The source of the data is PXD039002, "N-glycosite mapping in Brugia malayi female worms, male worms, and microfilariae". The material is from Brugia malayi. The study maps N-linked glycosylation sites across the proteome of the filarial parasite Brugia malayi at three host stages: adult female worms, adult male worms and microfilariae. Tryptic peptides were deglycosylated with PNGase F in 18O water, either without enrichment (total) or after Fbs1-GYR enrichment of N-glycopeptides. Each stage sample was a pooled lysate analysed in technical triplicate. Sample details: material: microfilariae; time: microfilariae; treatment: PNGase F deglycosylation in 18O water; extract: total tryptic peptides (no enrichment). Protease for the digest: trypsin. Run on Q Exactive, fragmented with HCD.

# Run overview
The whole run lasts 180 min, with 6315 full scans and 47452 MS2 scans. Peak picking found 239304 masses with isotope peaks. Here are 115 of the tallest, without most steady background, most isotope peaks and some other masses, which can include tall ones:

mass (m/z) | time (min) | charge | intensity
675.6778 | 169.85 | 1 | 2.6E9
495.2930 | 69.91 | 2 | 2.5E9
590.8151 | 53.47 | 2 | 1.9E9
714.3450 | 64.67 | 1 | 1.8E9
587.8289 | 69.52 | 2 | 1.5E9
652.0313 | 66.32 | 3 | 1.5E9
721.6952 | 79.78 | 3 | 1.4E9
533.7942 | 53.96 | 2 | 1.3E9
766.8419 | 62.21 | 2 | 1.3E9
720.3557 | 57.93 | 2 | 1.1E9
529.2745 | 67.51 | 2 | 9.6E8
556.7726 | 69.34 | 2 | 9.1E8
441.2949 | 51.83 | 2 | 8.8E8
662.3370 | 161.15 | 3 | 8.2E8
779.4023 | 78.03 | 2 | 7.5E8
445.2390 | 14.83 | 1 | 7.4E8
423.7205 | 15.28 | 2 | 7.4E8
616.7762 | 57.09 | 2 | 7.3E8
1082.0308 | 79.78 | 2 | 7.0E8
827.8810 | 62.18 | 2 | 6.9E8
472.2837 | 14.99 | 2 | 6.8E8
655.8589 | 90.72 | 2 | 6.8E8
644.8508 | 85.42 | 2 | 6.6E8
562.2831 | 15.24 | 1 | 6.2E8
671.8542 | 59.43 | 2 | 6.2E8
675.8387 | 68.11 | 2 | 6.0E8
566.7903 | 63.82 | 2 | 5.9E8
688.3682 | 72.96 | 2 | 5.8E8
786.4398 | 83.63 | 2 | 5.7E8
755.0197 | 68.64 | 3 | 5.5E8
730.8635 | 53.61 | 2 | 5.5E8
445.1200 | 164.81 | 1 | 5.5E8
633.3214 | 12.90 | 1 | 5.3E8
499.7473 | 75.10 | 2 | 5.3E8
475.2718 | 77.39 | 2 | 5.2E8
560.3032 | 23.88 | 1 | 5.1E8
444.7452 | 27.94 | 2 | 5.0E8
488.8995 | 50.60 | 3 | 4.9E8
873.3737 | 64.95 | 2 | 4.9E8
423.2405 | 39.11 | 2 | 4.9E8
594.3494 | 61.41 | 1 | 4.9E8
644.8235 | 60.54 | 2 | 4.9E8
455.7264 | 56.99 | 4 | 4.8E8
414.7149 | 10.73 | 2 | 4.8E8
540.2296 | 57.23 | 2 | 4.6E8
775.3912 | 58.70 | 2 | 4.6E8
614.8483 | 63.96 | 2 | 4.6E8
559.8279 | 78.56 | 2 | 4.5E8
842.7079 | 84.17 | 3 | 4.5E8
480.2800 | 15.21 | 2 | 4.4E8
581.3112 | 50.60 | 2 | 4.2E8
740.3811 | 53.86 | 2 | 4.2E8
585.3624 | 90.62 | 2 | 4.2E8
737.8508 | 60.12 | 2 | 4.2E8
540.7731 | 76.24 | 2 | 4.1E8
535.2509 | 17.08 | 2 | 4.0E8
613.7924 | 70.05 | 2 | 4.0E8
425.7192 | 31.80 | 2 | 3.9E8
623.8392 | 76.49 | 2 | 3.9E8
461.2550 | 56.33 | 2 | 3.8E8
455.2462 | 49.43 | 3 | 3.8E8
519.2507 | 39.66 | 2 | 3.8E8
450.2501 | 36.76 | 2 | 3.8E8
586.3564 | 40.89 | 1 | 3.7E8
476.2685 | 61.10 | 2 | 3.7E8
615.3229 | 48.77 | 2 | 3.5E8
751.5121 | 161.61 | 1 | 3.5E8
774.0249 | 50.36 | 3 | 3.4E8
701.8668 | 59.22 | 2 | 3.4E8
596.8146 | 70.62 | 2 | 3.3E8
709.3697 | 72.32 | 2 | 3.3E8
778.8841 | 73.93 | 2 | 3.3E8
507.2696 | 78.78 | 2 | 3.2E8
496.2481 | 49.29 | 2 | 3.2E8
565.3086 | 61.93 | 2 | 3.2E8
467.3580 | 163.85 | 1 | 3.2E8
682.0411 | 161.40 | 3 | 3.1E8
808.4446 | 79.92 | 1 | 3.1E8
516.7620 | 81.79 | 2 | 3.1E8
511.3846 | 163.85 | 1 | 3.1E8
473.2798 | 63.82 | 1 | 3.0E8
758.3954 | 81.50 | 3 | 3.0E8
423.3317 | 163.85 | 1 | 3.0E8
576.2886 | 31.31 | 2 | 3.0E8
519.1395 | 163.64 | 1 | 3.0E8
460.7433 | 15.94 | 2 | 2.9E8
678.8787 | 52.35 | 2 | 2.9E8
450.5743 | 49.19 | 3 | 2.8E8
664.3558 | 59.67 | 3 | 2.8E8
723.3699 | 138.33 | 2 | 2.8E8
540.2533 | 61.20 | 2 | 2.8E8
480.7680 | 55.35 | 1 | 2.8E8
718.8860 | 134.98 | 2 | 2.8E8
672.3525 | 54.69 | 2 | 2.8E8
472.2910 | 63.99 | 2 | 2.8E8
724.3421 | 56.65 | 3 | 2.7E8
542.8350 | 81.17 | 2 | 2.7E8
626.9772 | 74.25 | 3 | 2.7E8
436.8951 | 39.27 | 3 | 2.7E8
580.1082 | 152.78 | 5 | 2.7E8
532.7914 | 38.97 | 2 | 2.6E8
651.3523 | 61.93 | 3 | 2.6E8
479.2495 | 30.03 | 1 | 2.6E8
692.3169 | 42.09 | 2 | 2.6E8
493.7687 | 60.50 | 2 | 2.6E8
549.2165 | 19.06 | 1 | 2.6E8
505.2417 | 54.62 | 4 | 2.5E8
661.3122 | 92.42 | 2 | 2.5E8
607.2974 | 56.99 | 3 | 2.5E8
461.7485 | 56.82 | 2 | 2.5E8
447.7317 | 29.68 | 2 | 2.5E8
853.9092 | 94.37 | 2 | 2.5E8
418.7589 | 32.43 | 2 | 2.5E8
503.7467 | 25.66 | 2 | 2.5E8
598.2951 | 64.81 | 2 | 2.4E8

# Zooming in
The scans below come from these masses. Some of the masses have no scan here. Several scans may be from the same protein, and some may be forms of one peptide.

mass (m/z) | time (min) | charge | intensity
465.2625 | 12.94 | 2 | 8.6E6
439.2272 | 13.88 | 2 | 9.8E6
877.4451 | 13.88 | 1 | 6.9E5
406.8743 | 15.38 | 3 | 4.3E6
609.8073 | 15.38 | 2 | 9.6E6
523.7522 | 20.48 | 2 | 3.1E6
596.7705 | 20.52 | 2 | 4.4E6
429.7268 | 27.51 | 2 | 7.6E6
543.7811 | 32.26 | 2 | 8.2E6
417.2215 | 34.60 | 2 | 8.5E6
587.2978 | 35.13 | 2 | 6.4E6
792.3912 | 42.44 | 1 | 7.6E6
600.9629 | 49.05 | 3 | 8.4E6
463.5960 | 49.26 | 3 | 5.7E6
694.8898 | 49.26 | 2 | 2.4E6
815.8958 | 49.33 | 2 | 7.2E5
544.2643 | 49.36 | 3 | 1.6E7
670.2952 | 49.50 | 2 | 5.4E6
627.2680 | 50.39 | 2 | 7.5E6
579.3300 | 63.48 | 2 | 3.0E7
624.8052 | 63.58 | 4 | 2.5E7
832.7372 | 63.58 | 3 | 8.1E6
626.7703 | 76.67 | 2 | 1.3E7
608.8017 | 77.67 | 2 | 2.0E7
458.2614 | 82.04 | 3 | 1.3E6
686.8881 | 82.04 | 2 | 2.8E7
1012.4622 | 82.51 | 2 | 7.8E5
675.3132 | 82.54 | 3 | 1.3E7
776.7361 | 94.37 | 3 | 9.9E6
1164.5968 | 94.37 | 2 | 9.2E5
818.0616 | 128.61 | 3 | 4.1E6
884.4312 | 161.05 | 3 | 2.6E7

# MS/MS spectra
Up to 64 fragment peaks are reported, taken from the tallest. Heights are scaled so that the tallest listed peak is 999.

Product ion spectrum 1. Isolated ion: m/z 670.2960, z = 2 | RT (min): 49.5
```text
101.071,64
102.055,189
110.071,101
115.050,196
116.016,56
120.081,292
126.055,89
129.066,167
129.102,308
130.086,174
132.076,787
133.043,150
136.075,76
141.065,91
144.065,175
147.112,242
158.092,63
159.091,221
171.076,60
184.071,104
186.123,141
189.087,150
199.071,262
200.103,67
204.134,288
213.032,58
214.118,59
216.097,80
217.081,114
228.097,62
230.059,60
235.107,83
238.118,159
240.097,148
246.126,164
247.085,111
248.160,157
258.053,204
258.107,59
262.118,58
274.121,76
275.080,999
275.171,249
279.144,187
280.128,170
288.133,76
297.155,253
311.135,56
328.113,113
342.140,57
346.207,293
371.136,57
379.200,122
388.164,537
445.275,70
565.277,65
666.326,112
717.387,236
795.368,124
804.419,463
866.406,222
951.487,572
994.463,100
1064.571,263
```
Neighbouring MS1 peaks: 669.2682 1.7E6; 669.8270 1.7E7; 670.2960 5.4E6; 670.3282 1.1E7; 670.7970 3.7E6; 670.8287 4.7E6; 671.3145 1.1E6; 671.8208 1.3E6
Interpreted peaks: 147.112 (y1 +K) | 248.160 (y2 +T) | 379.200 (y3 +M) | 565.277 (y4 +W) | 666.326 (y5 +T) | 795.368 (y6 +E) | 866.406 (y7 +A) | 994.463 (y8 +Q) | 217.081 (b2 +DT) | 129.102 (y1-H2O) | 130.086 (y1-NH3) | 199.071 (b2-H2O) | 328.113 (b3-H2O) | 189.087 (a2) | 101.071 (Imm-Q) | 102.055 (Imm-E) | 159.091 (Imm-W)
Top hit: DTEQAETWMTK
Probability correct: 99%
Other candidates: -
Looks chimeric with: NC[Carbamidomethyl]LFSGTNVAAGK, 2+, precursor 669.83. Ions: 204.134 (y2) | 275.080 (b2) | 275.171 (y3) | 346.207 (y4) | 388.164 (b3) | 445.275 (y5) | 717.387 (y8) | 804.419 (y9) | 951.487 (y10) | 1064.571 (y11)

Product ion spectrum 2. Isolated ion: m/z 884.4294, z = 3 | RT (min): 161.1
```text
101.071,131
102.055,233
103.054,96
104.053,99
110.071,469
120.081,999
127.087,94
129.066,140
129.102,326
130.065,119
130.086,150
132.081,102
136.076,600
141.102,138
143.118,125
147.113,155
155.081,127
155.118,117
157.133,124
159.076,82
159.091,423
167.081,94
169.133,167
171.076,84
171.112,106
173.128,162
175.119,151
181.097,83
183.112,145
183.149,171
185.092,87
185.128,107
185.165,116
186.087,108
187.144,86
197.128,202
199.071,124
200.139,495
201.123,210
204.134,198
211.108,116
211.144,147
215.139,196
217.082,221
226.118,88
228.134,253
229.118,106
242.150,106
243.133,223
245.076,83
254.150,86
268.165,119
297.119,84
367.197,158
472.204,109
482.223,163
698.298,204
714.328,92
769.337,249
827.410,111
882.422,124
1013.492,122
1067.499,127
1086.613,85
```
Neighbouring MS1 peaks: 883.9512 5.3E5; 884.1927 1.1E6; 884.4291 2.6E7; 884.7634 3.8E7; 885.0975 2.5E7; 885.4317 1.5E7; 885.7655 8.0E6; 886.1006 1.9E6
Interpreted peaks: 147.113 (y1 +K) | 204.134 (y2 +G) | 367.197 (y3 +Y) | 482.223 (y4 +D) | 698.298 (y6 +SE) | 769.337 (y7 +A) | 882.422 (y8 +L) | 1067.499 (y10 +GQ) | 228.134 (b2 +NI) | 472.204 (b4 +ED) | 714.328 (b6 +IE) | 827.410 (b7 +L) | 1013.492 (b8 +W) | 129.102 (y1-H2O) | 130.086 (y1-NH3) | 211.108 (b2-NH3) | 200.139 (a2) | 101.071 (Imm-Q) | 102.055 (Imm-E) | 136.076 (Imm-Y) | 159.091 (Imm-W)
Top hit: NIEDIELWLSELEGQLASEDYGK
Probability correct: 99%
Other candidates: -

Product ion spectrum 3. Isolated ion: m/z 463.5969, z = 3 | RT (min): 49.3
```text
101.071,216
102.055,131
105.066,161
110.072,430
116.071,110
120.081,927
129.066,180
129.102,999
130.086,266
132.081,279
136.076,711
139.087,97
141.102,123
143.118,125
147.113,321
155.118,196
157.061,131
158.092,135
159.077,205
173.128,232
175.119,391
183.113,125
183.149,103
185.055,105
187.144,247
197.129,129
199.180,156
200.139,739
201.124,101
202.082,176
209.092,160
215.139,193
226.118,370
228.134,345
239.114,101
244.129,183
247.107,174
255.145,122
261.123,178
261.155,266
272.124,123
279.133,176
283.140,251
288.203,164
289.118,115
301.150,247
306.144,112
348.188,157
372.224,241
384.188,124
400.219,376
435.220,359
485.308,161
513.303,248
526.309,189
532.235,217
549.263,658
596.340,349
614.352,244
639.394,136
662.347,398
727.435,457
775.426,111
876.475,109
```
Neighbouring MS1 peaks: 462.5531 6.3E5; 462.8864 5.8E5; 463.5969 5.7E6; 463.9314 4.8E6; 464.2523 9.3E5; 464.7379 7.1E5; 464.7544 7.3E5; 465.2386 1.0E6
Interpreted peaks: 147.113 (y1 +K) | 261.155 (y2 +N) | 348.188 (y3 +S) | 435.220 (y4 +S) | 549.263 (y5 +N) | 662.347 (y6 +L) | 775.426 (y7 +L) | 876.475 (y8 +T) | 301.150 (b3 +KGD) | 400.219 (b4 +V) | 513.303 (b5 +I) | 614.352 (b6 +T) | 727.435 (b7 +L) | 129.102 (y1-H2O) | 130.086 (y1-NH3) | 244.129 (y2-NH3) | 532.235 (y5-NH3) | 283.140 (b3-H2O) | 596.340 (b6-H2O) | 372.224 (a4) | 485.308 (a5) | 272.124 (int. GDV)
Top hit: KGDVITLLNSSNK
Probability correct: 99%
Other candidates: -

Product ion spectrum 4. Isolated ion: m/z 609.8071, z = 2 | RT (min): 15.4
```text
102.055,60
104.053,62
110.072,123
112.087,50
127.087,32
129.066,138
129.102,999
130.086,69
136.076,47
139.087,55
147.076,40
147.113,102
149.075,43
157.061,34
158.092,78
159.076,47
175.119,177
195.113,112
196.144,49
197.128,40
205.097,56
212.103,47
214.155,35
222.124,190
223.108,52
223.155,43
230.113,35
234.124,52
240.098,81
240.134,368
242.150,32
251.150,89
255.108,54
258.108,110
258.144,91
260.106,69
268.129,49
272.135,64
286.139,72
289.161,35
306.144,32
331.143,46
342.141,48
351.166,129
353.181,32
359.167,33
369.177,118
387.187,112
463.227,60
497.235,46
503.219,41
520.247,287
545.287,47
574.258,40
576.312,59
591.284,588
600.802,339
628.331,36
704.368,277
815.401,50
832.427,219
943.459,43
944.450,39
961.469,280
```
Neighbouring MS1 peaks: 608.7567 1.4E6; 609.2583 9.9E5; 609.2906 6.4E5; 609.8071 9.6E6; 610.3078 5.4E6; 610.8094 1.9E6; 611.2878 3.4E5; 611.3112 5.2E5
Interpreted peaks: 175.119 (y1 +R) | 289.161 (y2 +N) | 463.227 (y4 +SS) | 520.247 (y5 +G) | 591.284 (y6 +A) | 704.368 (y7 +I) | 832.427 (y8 +Q) | 961.469 (y9 +E) | 545.287 (y10^2+ +K) | 258.144 (b2 +EK) | 387.187 (b3 +E) | 628.331 (b5 +QI) | 158.092 (y1-NH3) | 272.135 (y2-NH3) | 359.167 (y3-NH3) | 503.219 (y5-NH3) | 574.258 (y6-NH3) | 815.401 (y8-NH3) | 943.459 (y9-H2O) | 944.450 (y9-NH3) | 240.134 (b2-H2O) | 369.177 (b3-H2O) | 497.235 (b4-H2O) | 102.055 (a1) | 600.802 (precursor-H2O^2+) | 129.066 (int. AG) | 214.155 (int. QI-CO) | 230.113 (int. EQ-CO) | 240.098 (int. EQ-H2O) | 242.150 (int. QI) | 258.108 (int. EQ) | 112.087 (Imm-R-NH3)
Top hit: EKEQIAGSSNR
Probability correct: 99%
Other candidates: -

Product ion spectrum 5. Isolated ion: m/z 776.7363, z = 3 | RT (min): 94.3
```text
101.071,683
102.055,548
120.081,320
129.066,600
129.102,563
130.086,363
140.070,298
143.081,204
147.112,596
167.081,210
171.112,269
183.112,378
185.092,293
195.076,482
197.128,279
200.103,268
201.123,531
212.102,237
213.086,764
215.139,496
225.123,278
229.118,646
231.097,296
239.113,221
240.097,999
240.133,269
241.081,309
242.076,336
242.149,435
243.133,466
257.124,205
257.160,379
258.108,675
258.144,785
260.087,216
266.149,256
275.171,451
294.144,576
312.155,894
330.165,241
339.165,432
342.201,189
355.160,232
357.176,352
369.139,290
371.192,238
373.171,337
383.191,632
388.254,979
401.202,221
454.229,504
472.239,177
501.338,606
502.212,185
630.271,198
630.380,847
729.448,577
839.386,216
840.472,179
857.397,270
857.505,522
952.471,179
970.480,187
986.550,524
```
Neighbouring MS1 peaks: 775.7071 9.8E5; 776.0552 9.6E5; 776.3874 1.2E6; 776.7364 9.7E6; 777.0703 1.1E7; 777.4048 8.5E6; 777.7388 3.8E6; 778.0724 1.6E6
Interpreted peaks: 147.112 (y1 +K) | 275.171 (y2 +Q) | 388.254 (y3 +L) | 501.338 (y4 +I) | 630.380 (y5 +E) | 729.448 (y6 +V) | 857.505 (y7 +Q) | 986.550 (y8 +E) | 231.097 (b2 +ET) | 330.165 (b3 +V) | 401.202 (b4 +A) | 472.239 (b5 +A) | 857.397 (b8 +QQE) | 970.480 (b9 +I) | 129.102 (y1-H2O) | 130.086 (y1-NH3) | 257.160 (y2-H2O) | 258.144 (y2-NH3) | 213.086 (b2-H2O) | 312.155 (b3-H2O) | 383.191 (b4-H2O) | 454.229 (b5-H2O) | 839.386 (b8-H2O) | 952.471 (b9-H2O) | 102.055 (a1) | 143.081 (int. AA) | 171.112 (int. VA) | 183.112 (int. TV-H2O) | 200.103 (int. AQ) | 201.123 (int. TV) | 215.139 (int. EI-CO) | 225.123 (int. EI-H2O) | 229.118 (int. DL) | 240.097 (int. QE-H2O) | 242.076 (int. GSD-H2O) | 242.149 (int. LQ) | 243.133 (int. EI) | 257.124 (int. QQ) | 258.108 (int. QE) | 260.087 (int. GSD) | 339.165 (int. EQV-H2O) | 342.201 (int. VEI) | 357.176 (int. EQV) | 371.192 (int. QEI) | 373.171 (int. IGSD) | 101.071 (Imm-Q)
Top hit: ETVAAQQEIGSDLEQVEILQK
Probability correct: 99%
Other candidates: -

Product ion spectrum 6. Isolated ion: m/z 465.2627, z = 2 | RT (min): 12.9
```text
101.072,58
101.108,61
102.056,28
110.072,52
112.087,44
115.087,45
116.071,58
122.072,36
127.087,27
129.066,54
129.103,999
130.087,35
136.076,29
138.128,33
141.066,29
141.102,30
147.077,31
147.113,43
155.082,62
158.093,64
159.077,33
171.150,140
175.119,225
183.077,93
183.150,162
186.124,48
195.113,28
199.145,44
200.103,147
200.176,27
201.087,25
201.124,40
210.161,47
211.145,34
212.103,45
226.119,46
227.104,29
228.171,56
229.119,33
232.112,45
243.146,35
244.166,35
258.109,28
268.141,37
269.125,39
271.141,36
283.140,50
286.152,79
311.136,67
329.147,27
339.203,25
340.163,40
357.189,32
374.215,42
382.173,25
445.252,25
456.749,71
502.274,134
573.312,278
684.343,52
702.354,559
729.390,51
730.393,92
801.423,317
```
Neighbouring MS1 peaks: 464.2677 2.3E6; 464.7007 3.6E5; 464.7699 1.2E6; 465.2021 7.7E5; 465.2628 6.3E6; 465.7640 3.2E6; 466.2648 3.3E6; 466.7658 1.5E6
Interpreted peaks: 175.119 (y1 +R) | 374.215 (y3 +AQ) | 445.252 (y4 +A) | 502.274 (y5 +G) | 573.312 (y6 +A) | 702.354 (y7 +E) | 801.423 (y8 +V) | 228.171 (b2 +KV) | 158.093 (y1-NH3) | 286.152 (y2-NH3) | 357.189 (y3-NH3) | 684.343 (y7-H2O) | 210.161 (b2-H2O) | 211.145 (b2-NH3) | 339.203 (b3-H2O) | 101.108 (a1) | 200.176 (a2) | 456.749 (precursor-NH3^2+) | 200.103 (int. AGA) | 258.109 (int. EAG) | 271.141 (int. AAQ) | 329.147 (int. EAGA) | 101.072 (Imm-Q) | 102.056 (Imm-E) | 112.087 (Imm-R-NH3)
Top hit: KVEAGAAQR
Probability correct: 99%
Other candidates: -

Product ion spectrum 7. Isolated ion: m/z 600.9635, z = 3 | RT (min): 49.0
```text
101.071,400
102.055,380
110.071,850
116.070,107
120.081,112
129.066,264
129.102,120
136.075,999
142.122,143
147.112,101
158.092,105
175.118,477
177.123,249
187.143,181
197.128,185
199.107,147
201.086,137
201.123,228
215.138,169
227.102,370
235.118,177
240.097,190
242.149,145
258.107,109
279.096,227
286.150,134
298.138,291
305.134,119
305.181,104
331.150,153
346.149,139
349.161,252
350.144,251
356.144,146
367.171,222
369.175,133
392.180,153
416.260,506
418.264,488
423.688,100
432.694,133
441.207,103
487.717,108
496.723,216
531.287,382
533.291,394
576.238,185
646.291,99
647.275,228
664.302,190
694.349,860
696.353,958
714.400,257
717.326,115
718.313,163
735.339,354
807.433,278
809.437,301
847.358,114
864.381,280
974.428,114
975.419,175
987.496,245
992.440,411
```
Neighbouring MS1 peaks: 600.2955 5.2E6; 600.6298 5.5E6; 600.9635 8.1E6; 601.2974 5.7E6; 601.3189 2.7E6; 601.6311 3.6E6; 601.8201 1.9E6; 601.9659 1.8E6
Interpreted peaks: 175.118 (y1 +R) | 416.260 (y3 +LQ) | 531.287 (y4 +D) | 694.349 (y5 +Y) | 807.433 (y6 +I) | 367.171 (b3 +QTH) | 664.302 (b6 +PEA) | 735.339 (b7 +A) | 864.381 (b8 +E) | 432.694 (b8^2+) | 992.440 (b9 +Q) | 496.723 (b9^2+) | 158.092 (y1-NH3) | 286.150 (y2-NH3) | 349.161 (b3-H2O) | 350.144 (b3-NH3) | 576.238 (b5-NH3) | 646.291 (b6-H2O) | 647.275 (b6-NH3) | 717.326 (b7-H2O) | 718.313 (b7-NH3) | 847.358 (b8-NH3) | 423.688 (b8-H2O^2+) | 974.428 (b9-H2O) | 975.419 (b9-NH3) | 487.717 (b9-H2O^2+) | 101.071 (a1) | 199.107 (int. PE-CO) | 201.086 (int. EA) | 227.102 (int. PE) | 235.118 (int. HP) | 240.097 (int. EQ-H2O) | 242.149 (int. QI) | 258.107 (int. EQ) | 279.096 (int. YD) | 298.138 (int. PEA) | 369.175 (int. PEAA) | 392.180 (int. IYD) | 102.055 (Imm-E) | 110.071 (Imm-H) | 136.075 (Imm-Y)
Top hit: QTHPEAAEQIYDLQR picked at isotope +2
Probability correct: 99%
Other candidates: -

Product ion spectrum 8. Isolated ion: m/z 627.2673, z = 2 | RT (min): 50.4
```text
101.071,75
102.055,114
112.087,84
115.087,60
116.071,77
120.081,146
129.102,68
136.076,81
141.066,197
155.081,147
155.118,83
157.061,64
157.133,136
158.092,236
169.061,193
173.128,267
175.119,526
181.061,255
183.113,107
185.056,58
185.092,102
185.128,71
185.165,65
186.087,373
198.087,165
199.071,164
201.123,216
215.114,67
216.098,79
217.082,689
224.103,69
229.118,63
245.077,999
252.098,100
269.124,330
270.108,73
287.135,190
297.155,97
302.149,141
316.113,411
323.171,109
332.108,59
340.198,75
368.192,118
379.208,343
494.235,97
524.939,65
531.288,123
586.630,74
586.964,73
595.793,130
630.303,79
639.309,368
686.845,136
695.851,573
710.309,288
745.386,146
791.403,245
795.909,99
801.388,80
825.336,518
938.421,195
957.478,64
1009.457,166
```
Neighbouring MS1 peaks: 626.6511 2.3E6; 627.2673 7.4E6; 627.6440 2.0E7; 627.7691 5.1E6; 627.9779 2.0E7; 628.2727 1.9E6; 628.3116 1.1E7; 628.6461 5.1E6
Interpreted peaks: 175.119 (y1 +R) | 379.208 (y3 +FG) | 494.235 (y4 +D) | 710.309 (y6 +SE) | 825.336 (y7 +D) | 938.421 (y8 +L) | 1009.457 (y9 +A) | 245.077 (b2 +DE) | 316.113 (b3 +A) | 158.092 (y1-NH3) | 215.114 (y2-NH3) | 217.082 (a2) | 157.133 (int. AL-CO) | 185.128 (int. AL) | 201.123 (int. LD-CO) | 229.118 (int. LD) | 332.108 (int. DSE) | 102.055 (Imm-E) | 112.087 (Imm-R-NH3) | 120.081 (Imm-F)
Top hit: DEALDSEDFGR
Probability correct: 99%
Other candidates: -

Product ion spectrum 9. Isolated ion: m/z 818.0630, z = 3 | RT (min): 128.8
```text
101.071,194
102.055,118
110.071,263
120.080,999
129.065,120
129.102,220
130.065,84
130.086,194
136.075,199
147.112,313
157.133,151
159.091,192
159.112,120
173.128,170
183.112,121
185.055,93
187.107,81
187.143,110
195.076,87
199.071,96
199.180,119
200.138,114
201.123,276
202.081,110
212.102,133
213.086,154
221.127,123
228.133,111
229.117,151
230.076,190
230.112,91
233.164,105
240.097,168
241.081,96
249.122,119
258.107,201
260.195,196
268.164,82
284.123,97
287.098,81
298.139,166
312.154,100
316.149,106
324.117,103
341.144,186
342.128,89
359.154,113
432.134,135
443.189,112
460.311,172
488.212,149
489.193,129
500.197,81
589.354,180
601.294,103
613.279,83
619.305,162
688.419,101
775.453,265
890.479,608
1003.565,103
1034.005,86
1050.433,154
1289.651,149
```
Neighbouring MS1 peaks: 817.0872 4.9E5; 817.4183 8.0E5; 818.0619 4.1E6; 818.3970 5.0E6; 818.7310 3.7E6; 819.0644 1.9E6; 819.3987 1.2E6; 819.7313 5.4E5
Interpreted peaks: 147.112 (y1 +K) | 260.195 (y2 +I) | 187.143 (y3^2+ +L) | 460.311 (y4 +S) | 589.354 (y5 +E) | 688.419 (y6 +V) | 775.453 (y7 +S) | 890.479 (y8 +D) | 1003.565 (y9 +L) | 1289.651 (y12 +GDN) | 258.107 (b2 +QE) | 359.154 (b3 +T) | 619.305 (b5 +FL) | 1050.433 (b9) | 129.102 (y1-H2O) | 130.086 (y1-NH3) | 240.097 (b2-H2O) | 241.081 (b2-NH3) | 341.144 (b3-H2O) | 342.128 (b3-NH3) | 488.212 (b4-H2O) | 489.193 (b4-NH3) | 601.294 (b5-H2O) | 101.071 (a1) | 230.112 (a2) | 159.112 (int. SV-CO) | 173.128 (int. LS-CO) | 183.112 (int. LS-H2O) | 187.107 (int. SV) | 200.138 (int. NL-CO) | 201.123 (int. LS) | 202.081 (int. SN) | 221.127 (int. TF-CO) | 228.133 (int. NL) | 229.117 (int. DL) | 230.076 (int. ND) | 249.122 (int. TF) | 287.098 (int. GDN) | 298.139 (int. LDS-H2O) | 316.149 (int. LDS) | 432.134 (int. SNDD) | 102.055 (Imm-E) | 120.080 (Imm-F)
Top hit: QETFLSNDDLGDNLDSVESLIK
Probability correct: 99%
Other candidates: -

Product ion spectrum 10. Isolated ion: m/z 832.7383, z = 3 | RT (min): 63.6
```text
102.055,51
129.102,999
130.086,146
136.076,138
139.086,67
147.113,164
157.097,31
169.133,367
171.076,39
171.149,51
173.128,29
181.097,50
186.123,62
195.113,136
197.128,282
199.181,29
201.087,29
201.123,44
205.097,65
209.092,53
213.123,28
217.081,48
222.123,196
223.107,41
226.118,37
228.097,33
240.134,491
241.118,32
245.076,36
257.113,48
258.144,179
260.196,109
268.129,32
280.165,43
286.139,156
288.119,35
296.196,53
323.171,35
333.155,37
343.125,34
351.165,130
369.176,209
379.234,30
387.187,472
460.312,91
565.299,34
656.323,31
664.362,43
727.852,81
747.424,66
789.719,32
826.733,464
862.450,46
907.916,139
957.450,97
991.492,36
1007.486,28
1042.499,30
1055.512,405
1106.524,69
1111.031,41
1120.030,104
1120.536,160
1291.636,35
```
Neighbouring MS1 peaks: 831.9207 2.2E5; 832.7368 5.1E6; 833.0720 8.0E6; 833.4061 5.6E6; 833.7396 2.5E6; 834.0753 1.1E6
Interpreted peaks: 147.113 (y1 +K) | 260.196 (y2 +L) | 460.312 (y4 +SL) | 747.424 (y7 +SAE) | 862.450 (y8 +D) | 991.492 (y9 +E) | 1106.524 (y10 +D) | 1291.636 (y12 +GK) | 727.852 (y13^2+ +Y) | 907.916 (y17^2+) | 957.450 (y18^2+ +V) | 1055.512 (y20^2+ +PV) | 1120.030 (y21^2+ +E) | 789.719 (y22^3+ +K) | 258.144 (b2 +EK) | 387.187 (b3 +E) | 1042.499 (b10) | 129.102 (y1-H2O) | 130.086 (y1-NH3) | 1111.031 (y21-H2O^2+) | 240.134 (b2-H2O) | 241.118 (b2-NH3) | 369.176 (b3-H2O) | 565.299 (b5-H2O) | 664.362 (b6-H2O) | 102.055 (a1) | 826.733 (precursor-H2O^3+) | 157.097 (int. VG) | 169.133 (int. PV-CO) | 173.128 (int. SL-CO) | 186.123 (int. GK) | 197.128 (int. PV) | 201.087 (int. AE) | 201.123 (int. SL) | 217.081 (int. TD) | 245.076 (int. DE) | 288.119 (int. SAE) | 296.196 (int. PVV) | 136.076 (Imm-Y) | 1120.536 (y21^2+ M+1)
Top hit: EKEPVVGSTDYGKDEDSAESLLK
Probability correct: 99%
Other candidates: -

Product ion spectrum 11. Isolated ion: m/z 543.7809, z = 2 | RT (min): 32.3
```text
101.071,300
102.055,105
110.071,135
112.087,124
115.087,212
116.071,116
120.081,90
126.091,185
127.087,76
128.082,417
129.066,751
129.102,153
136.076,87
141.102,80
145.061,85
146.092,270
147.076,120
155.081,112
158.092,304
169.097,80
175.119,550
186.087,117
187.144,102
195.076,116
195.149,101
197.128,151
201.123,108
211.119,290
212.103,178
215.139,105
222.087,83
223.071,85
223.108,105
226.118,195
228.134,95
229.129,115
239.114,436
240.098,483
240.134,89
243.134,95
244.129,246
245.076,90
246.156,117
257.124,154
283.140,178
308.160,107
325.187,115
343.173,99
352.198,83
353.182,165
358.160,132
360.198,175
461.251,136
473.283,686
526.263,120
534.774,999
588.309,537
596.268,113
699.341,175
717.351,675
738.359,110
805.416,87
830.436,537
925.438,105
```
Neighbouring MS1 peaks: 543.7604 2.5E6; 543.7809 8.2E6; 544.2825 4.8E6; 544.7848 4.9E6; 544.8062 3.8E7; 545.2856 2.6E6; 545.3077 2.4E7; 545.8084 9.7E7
Interpreted peaks: 175.119 (y1 +R) | 246.156 (y2 +A) | 360.198 (y3 +N) | 473.283 (y4 +L) | 588.309 (y5 +D) | 717.351 (y6 +E) | 830.436 (y7 +I) | 257.124 (b2 +QQ) | 158.092 (y1-NH3) | 343.173 (y3-NH3) | 699.341 (y6-H2O) | 239.114 (b2-H2O) | 240.098 (b2-NH3) | 352.198 (b3-H2O) | 353.182 (b3-NH3) | 596.268 (b5-H2O) | 101.071 (a1) | 229.129 (a2) | 534.774 (precursor-H2O^2+) | 186.087 (int. NA) | 215.139 (int. IE-CO) | 228.134 (int. LN) | 243.134 (int. IE) | 245.076 (int. ED) | 358.160 (int. IED) | 102.055 (Imm-E) | 112.087 (Imm-R-NH3)
Top hit: QQIEDLNAR
Probability correct: 99%
Other candidates: -

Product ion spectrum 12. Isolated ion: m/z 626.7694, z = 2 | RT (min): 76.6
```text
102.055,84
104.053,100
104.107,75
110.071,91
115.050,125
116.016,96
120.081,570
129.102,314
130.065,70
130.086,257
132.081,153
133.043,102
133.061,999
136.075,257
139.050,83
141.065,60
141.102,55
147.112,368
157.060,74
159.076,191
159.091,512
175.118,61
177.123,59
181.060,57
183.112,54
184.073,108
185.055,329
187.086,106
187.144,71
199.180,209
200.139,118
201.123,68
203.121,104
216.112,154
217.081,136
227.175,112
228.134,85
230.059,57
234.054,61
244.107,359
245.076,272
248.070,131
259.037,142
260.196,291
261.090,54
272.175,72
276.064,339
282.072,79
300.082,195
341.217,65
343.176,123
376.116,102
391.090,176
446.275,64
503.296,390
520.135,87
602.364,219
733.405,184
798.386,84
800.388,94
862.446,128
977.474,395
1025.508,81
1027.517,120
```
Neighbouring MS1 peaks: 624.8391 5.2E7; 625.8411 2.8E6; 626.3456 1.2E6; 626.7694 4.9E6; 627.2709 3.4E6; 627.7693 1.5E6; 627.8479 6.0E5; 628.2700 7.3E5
Interpreted peaks: 147.112 (y1 +K) | 260.196 (y2 +I) | 446.275 (y3 +W) | 503.296 (y4 +G) | 602.364 (y5 +V) | 733.405 (y6 +M) | 862.446 (y7 +E) | 977.474 (y8 +D) | 276.064 (b2 +DC[Carbamidomethyl]) | 391.090 (b3 +D) | 520.135 (b4 +E) | 129.102 (y1-H2O) | 130.086 (y1-NH3) | 248.070 (a2) | 343.176 (int. VGW) | 376.116 (int. DEM) | 102.055 (Imm-E) | 104.053 (Imm-M) | 133.043 (Imm-C(cam)) | 159.091 (Imm-W)
Top hit: DC[Carbamidomethyl]DEMVGWIK
Probability correct: 99%
Other candidates: -

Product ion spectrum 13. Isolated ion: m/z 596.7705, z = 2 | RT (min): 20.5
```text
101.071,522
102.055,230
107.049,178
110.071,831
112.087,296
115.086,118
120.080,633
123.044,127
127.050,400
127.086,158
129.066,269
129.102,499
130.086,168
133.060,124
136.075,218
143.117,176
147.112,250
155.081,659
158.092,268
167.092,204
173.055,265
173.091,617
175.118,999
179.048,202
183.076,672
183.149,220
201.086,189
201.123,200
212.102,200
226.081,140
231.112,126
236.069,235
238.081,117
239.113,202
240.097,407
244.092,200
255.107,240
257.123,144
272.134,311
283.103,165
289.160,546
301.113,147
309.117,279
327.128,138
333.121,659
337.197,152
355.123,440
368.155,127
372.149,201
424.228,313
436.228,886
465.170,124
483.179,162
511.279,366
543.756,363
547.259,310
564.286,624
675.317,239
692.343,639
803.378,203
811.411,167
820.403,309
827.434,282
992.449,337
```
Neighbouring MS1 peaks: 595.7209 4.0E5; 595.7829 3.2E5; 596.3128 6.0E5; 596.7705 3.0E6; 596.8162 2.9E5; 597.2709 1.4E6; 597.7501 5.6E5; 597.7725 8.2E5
Interpreted peaks: 175.118 (y1 +R) | 289.160 (y2 +N) | 436.228 (y3 +F) | 564.286 (y4 +Q) | 692.343 (y5 +Q) | 820.403 (y6 +Q) | 992.449 (y8 +GD) | 201.086 (b2 +EA) | 158.092 (y1-NH3) | 272.134 (y2-NH3) | 547.259 (y4-NH3) | 675.317 (y5-NH3) | 803.378 (y6-NH3) | 183.076 (b2-H2O) | 240.097 (b3-H2O) | 355.123 (b4-H2O) | 483.179 (b5-H2O) | 102.055 (a1) | 173.091 (a2) | 129.066 (int. AG) | 173.055 (int. GD) | 244.092 (int. DQ) | 257.123 (int. QQ) | 301.113 (int. GDQ) | 372.149 (int. DQQ) | 101.071 (Imm-Q) | 112.087 (Imm-R-NH3) | 120.080 (Imm-F)
Top hit: EAGDQQQFNR
Probability correct: 99%
Other candidates: -

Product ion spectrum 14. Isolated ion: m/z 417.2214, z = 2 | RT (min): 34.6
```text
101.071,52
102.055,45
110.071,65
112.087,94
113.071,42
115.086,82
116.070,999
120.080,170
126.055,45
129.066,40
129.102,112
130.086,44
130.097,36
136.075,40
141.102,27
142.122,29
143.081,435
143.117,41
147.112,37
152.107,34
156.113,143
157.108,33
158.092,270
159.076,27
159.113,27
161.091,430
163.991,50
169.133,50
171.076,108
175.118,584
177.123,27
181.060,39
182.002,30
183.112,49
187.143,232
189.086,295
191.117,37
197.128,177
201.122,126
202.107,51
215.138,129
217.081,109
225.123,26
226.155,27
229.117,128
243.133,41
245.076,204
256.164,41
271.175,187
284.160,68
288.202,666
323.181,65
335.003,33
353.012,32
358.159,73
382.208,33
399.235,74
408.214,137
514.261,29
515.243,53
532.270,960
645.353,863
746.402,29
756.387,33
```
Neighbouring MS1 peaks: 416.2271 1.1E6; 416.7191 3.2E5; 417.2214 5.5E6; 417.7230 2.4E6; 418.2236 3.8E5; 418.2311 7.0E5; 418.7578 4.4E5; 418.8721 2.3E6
Interpreted peaks: 175.118 (y1 +R) | 288.202 (y2 +L) | 532.270 (y4 +DE) | 645.353 (y5 +I) | 323.181 (y5^2+) | 746.402 (y6 +T) | 189.086 (b2 +ST) | 157.108 (y1-H2O) | 158.092 (y1-NH3) | 271.175 (y2-NH3) | 399.235 (y3-H2O) | 514.261 (y4-H2O) | 515.243 (y4-NH3) | 171.076 (b2-H2O) | 284.160 (b3-H2O) | 161.091 (a2) | 408.214 (precursor-H2O^2+) | 187.143 (int. TI-CO) | 197.128 (int. TI-H2O) | 201.122 (int. ID-CO) | 215.138 (int. TI) | 217.081 (int. DE-CO) | 225.123 (int. EL-H2O) | 229.117 (int. ID) | 243.133 (int. EL) | 245.076 (int. DE) | 358.159 (int. IDE) | 102.055 (Imm-E) | 112.087 (Imm-R-NH3)
Top hit: STIDELR
Probability correct: 85%
Other candidates: none of these [15%]

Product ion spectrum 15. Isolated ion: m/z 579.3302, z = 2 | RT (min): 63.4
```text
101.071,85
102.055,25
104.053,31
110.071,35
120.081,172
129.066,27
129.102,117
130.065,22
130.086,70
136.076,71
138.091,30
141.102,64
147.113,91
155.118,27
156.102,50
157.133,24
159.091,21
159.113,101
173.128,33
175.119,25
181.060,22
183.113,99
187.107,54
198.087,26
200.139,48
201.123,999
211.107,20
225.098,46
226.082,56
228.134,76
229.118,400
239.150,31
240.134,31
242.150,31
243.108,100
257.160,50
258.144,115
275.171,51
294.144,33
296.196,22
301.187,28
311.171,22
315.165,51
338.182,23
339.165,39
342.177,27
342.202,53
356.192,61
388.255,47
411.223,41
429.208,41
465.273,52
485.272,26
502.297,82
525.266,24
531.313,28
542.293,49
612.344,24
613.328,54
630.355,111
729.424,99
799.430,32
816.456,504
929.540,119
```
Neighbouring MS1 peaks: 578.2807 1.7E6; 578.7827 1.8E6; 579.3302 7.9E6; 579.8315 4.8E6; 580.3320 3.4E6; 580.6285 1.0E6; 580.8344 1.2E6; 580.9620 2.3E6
Interpreted peaks: 147.113 (y1 +K) | 275.171 (y2 +Q) | 388.255 (y3 +L) | 502.297 (y4 +N) | 630.355 (y5 +Q) | 729.424 (y6 +V) | 816.456 (y7 +S) | 929.540 (y8 +I) | 465.273 (y8^2+) | 229.118 (b2 +DL) | 342.202 (b3 +I) | 129.102 (y1-H2O) | 130.086 (y1-NH3) | 257.160 (y2-H2O) | 258.144 (y2-NH3) | 485.272 (y4-NH3) | 613.328 (y5-NH3) | 799.430 (y7-NH3) | 211.107 (b2-H2O) | 411.223 (b4-H2O) | 201.123 (a2) | 159.113 (int. SV-CO) | 187.107 (int. SV) | 200.139 (int. VQ-CO) | 228.134 (int. VQ) | 242.150 (int. LQ) | 243.108 (int. QN) | 315.165 (int. SVQ) | 342.177 (int. VQN) | 356.192 (int. QNL) | 429.208 (int. SVQN) | 101.071 (Imm-Q)
Top hit: DLISVQNLQK
Probability correct: 99%
Other candidates: -

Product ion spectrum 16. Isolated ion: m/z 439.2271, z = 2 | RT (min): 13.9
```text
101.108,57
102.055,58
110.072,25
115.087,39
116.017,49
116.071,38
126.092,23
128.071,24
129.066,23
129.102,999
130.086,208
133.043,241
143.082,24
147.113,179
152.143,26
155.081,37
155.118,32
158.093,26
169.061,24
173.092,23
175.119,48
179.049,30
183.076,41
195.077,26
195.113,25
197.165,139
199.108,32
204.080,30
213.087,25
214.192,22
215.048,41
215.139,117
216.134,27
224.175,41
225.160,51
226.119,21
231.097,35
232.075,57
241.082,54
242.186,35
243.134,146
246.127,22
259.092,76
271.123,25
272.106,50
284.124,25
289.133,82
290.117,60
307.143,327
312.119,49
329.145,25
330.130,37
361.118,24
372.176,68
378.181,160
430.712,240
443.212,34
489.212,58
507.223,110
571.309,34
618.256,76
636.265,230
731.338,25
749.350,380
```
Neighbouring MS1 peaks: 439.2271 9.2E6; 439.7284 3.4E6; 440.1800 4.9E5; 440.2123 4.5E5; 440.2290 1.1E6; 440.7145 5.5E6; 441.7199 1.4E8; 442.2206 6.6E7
Interpreted peaks: 147.113 (y1 +K) | 307.143 (y2 +C[Carbamidomethyl]) | 378.181 (y3 +A) | 507.223 (y4 +E) | 636.265 (y5 +E) | 749.350 (y6 +L) | 242.186 (b2 +KL) | 571.309 (b5 +EEA) | 731.338 (b6 +C[Carbamidomethyl]) | 129.102 (y1-H2O) | 130.086 (y1-NH3) | 289.133 (y2-H2O) | 290.117 (y2-NH3) | 489.212 (y4-H2O) | 618.256 (y5-H2O) | 224.175 (b2-H2O) | 225.160 (b2-NH3) | 101.108 (a1) | 214.192 (a2) | 430.712 (precursor-NH3^2+) | 204.080 (int. AC[Carbamidomethyl]-CO) | 215.139 (int. LE-CO) | 231.097 (int. EE-CO) | 232.075 (int. AC[Carbamidomethyl]) | 241.082 (int. EE-H2O) | 243.134 (int. LE) | 259.092 (int. EE) | 312.119 (int. EEA-H2O) | 330.130 (int. EEA) | 361.118 (int. EAC[Carbamidomethyl]) | 372.176 (int. LEE) | 443.212 (int. LEEA) | 102.055 (Imm-E) | 133.043 (Imm-C(cam))
Top hit: KLEEAC[Carbamidomethyl]K
Probability correct: 99%
Other candidates: -

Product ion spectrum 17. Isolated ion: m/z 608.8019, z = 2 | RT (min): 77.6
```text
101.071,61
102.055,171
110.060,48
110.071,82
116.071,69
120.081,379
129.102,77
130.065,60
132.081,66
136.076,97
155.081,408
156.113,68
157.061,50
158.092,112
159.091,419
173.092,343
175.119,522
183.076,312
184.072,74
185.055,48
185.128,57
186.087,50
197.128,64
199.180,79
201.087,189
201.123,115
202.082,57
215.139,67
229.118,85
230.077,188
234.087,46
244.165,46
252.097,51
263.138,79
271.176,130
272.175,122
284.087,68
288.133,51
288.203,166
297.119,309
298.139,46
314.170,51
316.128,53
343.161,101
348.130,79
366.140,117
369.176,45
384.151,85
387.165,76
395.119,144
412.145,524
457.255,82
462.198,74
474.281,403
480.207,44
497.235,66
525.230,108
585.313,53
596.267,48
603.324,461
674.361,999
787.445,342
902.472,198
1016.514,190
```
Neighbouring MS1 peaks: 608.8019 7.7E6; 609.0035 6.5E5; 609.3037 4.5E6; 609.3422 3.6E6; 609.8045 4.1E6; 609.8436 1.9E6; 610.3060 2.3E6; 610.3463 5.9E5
Interpreted peaks: 175.119 (y1 +R) | 288.203 (y2 +I) | 474.281 (y3 +W) | 603.324 (y4 +E) | 674.361 (y5 +A) | 787.445 (y6 +L) | 902.472 (y7 +D) | 1016.514 (y8 +N) | 201.087 (b2 +EA) | 158.092 (y1-NH3) | 271.176 (y2-NH3) | 457.255 (y3-NH3) | 585.313 (y4-H2O) | 183.076 (b2-H2O) | 297.119 (b3-H2O) | 412.145 (b4-H2O) | 525.230 (b5-H2O) | 596.267 (b6-H2O) | 102.055 (a1) | 173.092 (a2) | 185.128 (int. LA) | 186.087 (int. AN) | 201.123 (int. DL-CO) | 202.082 (int. ND-CO) | 229.118 (int. DL) | 230.077 (int. ND) | 288.133 (int. EW-CO) | 314.170 (int. LAE) | 316.128 (int. EW) | 343.161 (int. NDL) | 387.165 (int. AEW) | 159.091 (Imm-W)
Top hit: EANDLAEWIR
Probability correct: 99%
Other candidates: -

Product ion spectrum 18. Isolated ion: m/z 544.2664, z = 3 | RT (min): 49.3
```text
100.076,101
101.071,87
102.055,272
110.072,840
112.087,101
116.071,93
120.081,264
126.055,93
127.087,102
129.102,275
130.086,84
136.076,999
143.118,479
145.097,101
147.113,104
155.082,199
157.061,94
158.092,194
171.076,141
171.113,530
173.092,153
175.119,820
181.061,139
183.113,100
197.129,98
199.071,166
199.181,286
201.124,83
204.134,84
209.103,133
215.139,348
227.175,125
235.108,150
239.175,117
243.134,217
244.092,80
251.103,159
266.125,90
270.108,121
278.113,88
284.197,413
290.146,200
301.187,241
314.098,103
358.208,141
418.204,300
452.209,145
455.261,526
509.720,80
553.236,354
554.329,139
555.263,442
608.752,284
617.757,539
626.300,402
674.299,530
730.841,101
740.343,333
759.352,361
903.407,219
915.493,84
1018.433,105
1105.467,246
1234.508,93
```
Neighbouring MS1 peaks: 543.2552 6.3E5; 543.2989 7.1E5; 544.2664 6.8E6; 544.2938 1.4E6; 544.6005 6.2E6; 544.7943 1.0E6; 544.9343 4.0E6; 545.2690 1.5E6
Interpreted peaks: 175.119 (y1 +R) | 290.146 (y2 +D) | 418.204 (y3 +Q) | 555.263 (y4 +H) | 626.300 (y5 +A) | 740.343 (y6 +N) | 903.407 (y7 +Y) | 452.209 (y7^2+) | 1018.433 (y8 +D) | 509.720 (y8^2+) | 1105.467 (y9 +S) | 553.236 (y9^2+) | 1234.508 (y10 +E) | 617.757 (y10^2+) | 674.299 (y11^2+ +L) | 730.841 (y12^2+ +L) | 759.352 (y13^2+ +G) | 171.113 (b2 +LG) | 284.197 (b3 +L) | 158.092 (y1-NH3) | 608.752 (y10-H2O^2+) | 143.118 (a2) | 199.181 (int. LL-CO) | 209.103 (int. AH) | 215.139 (int. LE-CO) | 227.175 (int. LL) | 243.134 (int. LE) | 244.092 (int. QD) | 266.125 (int. HQ) | 278.113 (int. YN) | 101.071 (Imm-Q) | 102.055 (Imm-E) | 110.072 (Imm-H) | 112.087 (Imm-R-NH3) | 136.076 (Imm-Y)
Top hit: LGLLESDYNAHQDR
Probability correct: 99%
Other candidates: -

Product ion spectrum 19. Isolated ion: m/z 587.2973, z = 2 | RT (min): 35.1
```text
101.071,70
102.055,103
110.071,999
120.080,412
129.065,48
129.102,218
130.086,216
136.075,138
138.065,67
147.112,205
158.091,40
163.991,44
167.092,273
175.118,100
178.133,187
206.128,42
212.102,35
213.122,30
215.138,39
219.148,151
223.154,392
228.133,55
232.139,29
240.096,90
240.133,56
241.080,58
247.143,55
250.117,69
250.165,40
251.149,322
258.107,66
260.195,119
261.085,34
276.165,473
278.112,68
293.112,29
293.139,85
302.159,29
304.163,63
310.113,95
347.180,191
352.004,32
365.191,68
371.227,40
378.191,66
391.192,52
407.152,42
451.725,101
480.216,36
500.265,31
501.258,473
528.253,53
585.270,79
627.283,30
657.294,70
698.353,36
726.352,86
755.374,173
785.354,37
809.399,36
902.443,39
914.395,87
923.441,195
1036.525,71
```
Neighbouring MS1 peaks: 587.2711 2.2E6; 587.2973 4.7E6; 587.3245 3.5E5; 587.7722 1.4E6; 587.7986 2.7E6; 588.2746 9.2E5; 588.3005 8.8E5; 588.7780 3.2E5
Interpreted peaks: 147.112 (y1 +K) | 260.195 (y2 +L) | 809.399 (y6) | 923.441 (y7 +N) | 1036.525 (y8 +L) | 251.149 (b2 +HL) | 365.191 (b3 +N) | 528.253 (b4 +Y) | 657.294 (b5 +E) | 785.354 (b6 +Q) | 914.395 (b7 +E) | 129.102 (y1-H2O) | 130.086 (y1-NH3) | 371.227 (y3-H2O) | 500.265 (y4-NH3) | 347.180 (b3-H2O) | 223.154 (a2) | 228.133 (int. LN) | 240.096 (int. EQ-H2O) | 250.117 (int. NY-CO) | 258.107 (int. EQ) | 278.112 (int. NY) | 293.112 (int. YE) | 407.152 (int. NYE) | 101.071 (Imm-Q) | 102.055 (Imm-E) | 110.071 (Imm-H) | 136.075 (Imm-Y)
Top hit: HLNYEQELK
Probability correct: 99%
Other candidates: -

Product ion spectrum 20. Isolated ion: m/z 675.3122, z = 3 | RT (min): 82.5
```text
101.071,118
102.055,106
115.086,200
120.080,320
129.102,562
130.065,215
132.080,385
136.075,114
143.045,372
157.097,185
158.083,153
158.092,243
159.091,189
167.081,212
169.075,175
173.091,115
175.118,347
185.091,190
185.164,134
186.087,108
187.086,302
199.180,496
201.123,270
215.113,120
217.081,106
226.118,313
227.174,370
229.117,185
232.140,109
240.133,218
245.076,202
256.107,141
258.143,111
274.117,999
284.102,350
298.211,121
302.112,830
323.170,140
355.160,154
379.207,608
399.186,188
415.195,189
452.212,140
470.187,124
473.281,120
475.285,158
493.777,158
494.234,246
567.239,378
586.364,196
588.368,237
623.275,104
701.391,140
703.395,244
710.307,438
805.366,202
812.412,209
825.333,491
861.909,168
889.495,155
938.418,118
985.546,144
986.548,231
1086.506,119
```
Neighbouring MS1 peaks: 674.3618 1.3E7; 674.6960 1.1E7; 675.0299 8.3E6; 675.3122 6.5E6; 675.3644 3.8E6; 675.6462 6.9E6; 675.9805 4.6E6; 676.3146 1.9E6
Relative to scan 8, this peptide measures about 770.39 Da heavier. Recurring here: scan 8's y1, y3, y4, y6, y7 and y8. Moved by the same mass: that scan's b3 to 1086.506 (b9 here).
Interpreted peaks: 175.118 (y1 +R) | 232.140 (y2 +G) | 379.207 (y3 +F) | 494.234 (y4 +D) | 623.275 (y5 +E) | 710.307 (y6 +S) | 825.333 (y7 +D) | 938.418 (y8 +L) | 805.366 (y14^2+) | 861.909 (y15^2+ +I) | 302.112 (b2 +DW) | 415.195 (b3 +I) | 1086.506 (b9) | 158.092 (y1-NH3) | 215.113 (y2-NH3) | 284.102 (b2-H2O) | 274.117 (a2) | 102.055 (Imm-E) | 120.080 (Imm-F) | 159.091 (Imm-W)
Top hit: DWIVEKDEALDSEDFGR
Probability correct: 99%
Other candidates: -

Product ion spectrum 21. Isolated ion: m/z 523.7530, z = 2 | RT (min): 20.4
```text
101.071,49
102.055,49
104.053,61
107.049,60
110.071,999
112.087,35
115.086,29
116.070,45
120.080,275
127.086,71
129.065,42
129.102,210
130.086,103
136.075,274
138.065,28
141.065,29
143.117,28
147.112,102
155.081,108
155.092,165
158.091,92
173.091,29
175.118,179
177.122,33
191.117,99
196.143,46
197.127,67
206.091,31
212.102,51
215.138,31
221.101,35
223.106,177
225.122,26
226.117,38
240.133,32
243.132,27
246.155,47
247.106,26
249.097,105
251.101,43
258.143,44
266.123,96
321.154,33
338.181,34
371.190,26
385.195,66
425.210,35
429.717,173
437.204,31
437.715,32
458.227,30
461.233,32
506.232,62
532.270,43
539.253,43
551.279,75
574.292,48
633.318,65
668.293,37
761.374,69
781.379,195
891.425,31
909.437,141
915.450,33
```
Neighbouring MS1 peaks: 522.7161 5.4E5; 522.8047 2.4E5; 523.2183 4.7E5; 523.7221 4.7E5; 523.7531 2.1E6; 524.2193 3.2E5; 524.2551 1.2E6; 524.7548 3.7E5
Interpreted peaks: 175.118 (y1 +R) | 338.181 (y2 +Y) | 425.210 (y3 +S) | 539.253 (y4 +N) | 668.293 (y5 +E) | 781.379 (y6 +L) | 909.437 (y7 +Q) | 266.123 (b2 +HQ) | 158.091 (y1-NH3) | 321.154 (y2-NH3) | 891.425 (y7-H2O) | 249.097 (b2-NH3) | 215.138 (int. LE-CO) | 223.106 (int. SY-CO) | 225.122 (int. LE-H2O) | 243.132 (int. LE) | 251.101 (int. SY) | 371.190 (int. QLE) | 101.071 (Imm-Q) | 102.055 (Imm-E) | 110.071 (Imm-H) | 112.087 (Imm-R-NH3) | 136.075 (Imm-Y)
Top hit: HQLENSYR
Probability correct: 99%
Other candidates: -

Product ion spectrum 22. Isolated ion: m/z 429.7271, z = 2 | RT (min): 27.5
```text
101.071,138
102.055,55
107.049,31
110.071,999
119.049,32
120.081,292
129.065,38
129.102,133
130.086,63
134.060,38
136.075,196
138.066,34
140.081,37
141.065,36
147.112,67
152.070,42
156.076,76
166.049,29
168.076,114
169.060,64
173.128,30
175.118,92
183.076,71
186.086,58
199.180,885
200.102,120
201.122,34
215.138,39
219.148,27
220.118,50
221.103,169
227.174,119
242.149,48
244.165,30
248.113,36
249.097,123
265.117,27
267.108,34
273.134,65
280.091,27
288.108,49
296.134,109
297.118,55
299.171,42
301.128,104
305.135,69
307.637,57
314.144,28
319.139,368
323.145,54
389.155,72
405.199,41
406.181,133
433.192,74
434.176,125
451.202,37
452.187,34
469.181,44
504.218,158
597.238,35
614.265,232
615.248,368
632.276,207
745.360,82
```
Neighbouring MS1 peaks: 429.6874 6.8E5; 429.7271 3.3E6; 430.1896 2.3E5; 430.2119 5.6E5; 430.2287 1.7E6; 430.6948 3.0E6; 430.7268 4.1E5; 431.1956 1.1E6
Interpreted peaks: 319.139 (y2 +HY) | 504.218 (y4 +GQ) | 632.276 (y5 +Q) | 745.360 (y6 +I) | 227.174 (b2 +LI) | 301.128 (y2-H2O) | 615.248 (y5-NH3) | 199.180 (a2) | 186.086 (int. QG) | 242.149 (int. IQ) | 299.171 (int. IQG) | 314.144 (int. QGQ) | 323.145 (int. GQH) | 451.202 (int. QGQH) | 101.071 (Imm-Q) | 110.071 (Imm-H) | 136.075 (Imm-Y)
Top hit: LIQGQHY
Probability correct: 95%
Other candidates: -

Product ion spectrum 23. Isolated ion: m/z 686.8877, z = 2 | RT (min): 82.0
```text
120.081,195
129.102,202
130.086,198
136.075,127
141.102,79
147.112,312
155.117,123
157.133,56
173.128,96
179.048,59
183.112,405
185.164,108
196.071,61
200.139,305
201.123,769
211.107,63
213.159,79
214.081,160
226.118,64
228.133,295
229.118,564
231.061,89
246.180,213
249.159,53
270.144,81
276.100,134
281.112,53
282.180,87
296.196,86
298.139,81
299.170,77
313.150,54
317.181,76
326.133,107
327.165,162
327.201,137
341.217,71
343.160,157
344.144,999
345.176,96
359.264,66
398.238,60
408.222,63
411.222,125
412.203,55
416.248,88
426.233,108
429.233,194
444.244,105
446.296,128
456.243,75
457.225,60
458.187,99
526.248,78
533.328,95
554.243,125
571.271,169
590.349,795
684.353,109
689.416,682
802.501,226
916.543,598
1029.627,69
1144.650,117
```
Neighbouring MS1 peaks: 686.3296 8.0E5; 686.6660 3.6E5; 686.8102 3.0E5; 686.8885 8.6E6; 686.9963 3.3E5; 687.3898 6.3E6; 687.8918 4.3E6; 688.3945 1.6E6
Interpreted peaks: 147.112 (y1 +K) | 246.180 (y2 +V) | 359.264 (y3 +L) | 446.296 (y4 +S) | 533.328 (y5 +S) | 590.349 (y6 +G) | 689.416 (y7 +V) | 802.501 (y8 +L) | 916.543 (y9 +N) | 1029.627 (y10 +I) | 1144.650 (y11 +D) | 229.118 (b2 +LD) | 344.144 (b3 +D) | 457.225 (b4 +I) | 571.271 (b5 +N) | 684.353 (b6 +L) | 129.102 (y1-H2O) | 130.086 (y1-NH3) | 211.107 (b2-H2O) | 326.133 (b3-H2O) | 554.243 (b5-NH3) | 201.123 (a2) | 429.233 (a4) | 185.164 (int. LV-CO) | 200.139 (int. IN-CO) | 213.159 (int. LV) | 228.133 (int. IN) | 231.061 (int. DD) | 327.201 (int. NLV) | 341.217 (int. INL) | 343.160 (int. DIN) | 345.176 (int. GSSL) | 456.243 (int. DINL) | 458.187 (int. DDIN)
Top hit: LDDINLVGSSLVK
Probability correct: 99%
Other candidates: -

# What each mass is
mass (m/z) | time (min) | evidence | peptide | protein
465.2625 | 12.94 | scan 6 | KVEAGAAQR | Bma-spc-1
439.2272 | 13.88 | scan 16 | KLEEAC[Carbamidomethyl]K | Bma-spc-1
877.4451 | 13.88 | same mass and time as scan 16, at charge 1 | KLEEAC[Carbamidomethyl]K | Bma-spc-1
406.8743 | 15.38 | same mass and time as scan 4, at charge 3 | EKEQIAGSSNR | Bma-spc-1
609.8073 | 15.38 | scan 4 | EKEQIAGSSNR | Bma-spc-1
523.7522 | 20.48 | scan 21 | HQLENSYR | Bma-spc-1
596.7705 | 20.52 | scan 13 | EAGDQQQFNR | Bma-spc-1
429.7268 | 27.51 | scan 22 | LIQGQHY | Bma-spc-1
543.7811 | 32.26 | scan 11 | QQIEDLNAR | Bma-spc-1
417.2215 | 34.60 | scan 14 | STIDELR | Bma-spc-1
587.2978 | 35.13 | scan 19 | HLNYEQELK | Bma-spc-1
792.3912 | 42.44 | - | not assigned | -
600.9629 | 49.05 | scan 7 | QTHPEAAEQIYDLQR picked at isotope +2 | Bma-spc-1
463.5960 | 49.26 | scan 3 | KGDVITLLNSSNK | Bma-spc-1
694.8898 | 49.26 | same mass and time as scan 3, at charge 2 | KGDVITLLNSSNK | Bma-spc-1
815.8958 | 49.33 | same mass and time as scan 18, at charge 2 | LGLLESDYNAHQDR | Bma-spc-1
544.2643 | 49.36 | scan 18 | LGLLESDYNAHQDR | Bma-spc-1
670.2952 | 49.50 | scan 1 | DTEQAETWMTK | Bma-spc-1
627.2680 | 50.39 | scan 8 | DEALDSEDFGR | Bma-spc-1
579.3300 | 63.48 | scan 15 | DLISVQNLQK | Bma-spc-1
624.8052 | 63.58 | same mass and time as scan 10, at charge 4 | EKEPVVGSTDYGKDEDSAESLLK | Bma-spc-1
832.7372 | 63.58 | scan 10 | EKEPVVGSTDYGKDEDSAESLLK | Bma-spc-1
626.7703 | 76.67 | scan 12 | DC[Carbamidomethyl]DEMVGWIK | Bma-spc-1
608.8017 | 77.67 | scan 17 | EANDLAEWIR | Bma-spc-1
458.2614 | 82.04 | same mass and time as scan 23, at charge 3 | LDDINLVGSSLVK | Bma-spc-1
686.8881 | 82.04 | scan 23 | LDDINLVGSSLVK | Bma-spc-1
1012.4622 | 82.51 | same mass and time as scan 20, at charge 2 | DWIVEKDEALDSEDFGR | Bma-spc-1
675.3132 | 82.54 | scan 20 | DWIVEKDEALDSEDFGR | Bma-spc-1
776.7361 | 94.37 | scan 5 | ETVAAQQEIGSDLEQVEILQK | Bma-spc-1
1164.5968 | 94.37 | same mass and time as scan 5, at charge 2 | ETVAAQQEIGSDLEQVEILQK | Bma-spc-1
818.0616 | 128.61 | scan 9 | QETFLSNDDLGDNLDSVESLIK | Bma-spc-1
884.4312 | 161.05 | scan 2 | NIEDIELWLSELEGQLASEDYGK | Bma-spc-1

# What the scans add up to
- Scans 1, 2, 3, 4, 5, 6, 7, 8, 9, 10, 11, 12, 13, 14, 15, 16, 17, 18, 19, 20, 21, 22 and 23: 23 peptides of BMA-SPC-1 (Bma-spc-1, A0A0H5S2L4). These scans cover residues 492-524, 550-556, 584-591, 598-607, 631-639, 645-657, 693-735, 737-750, 819-829, 925-947, 961-967, 1006-1018, 1039-1047, 1081-1087, 1094-1103, 1106-1126, 1166-1174, 1207-1223 and 1261-1275 of its 2424 residues.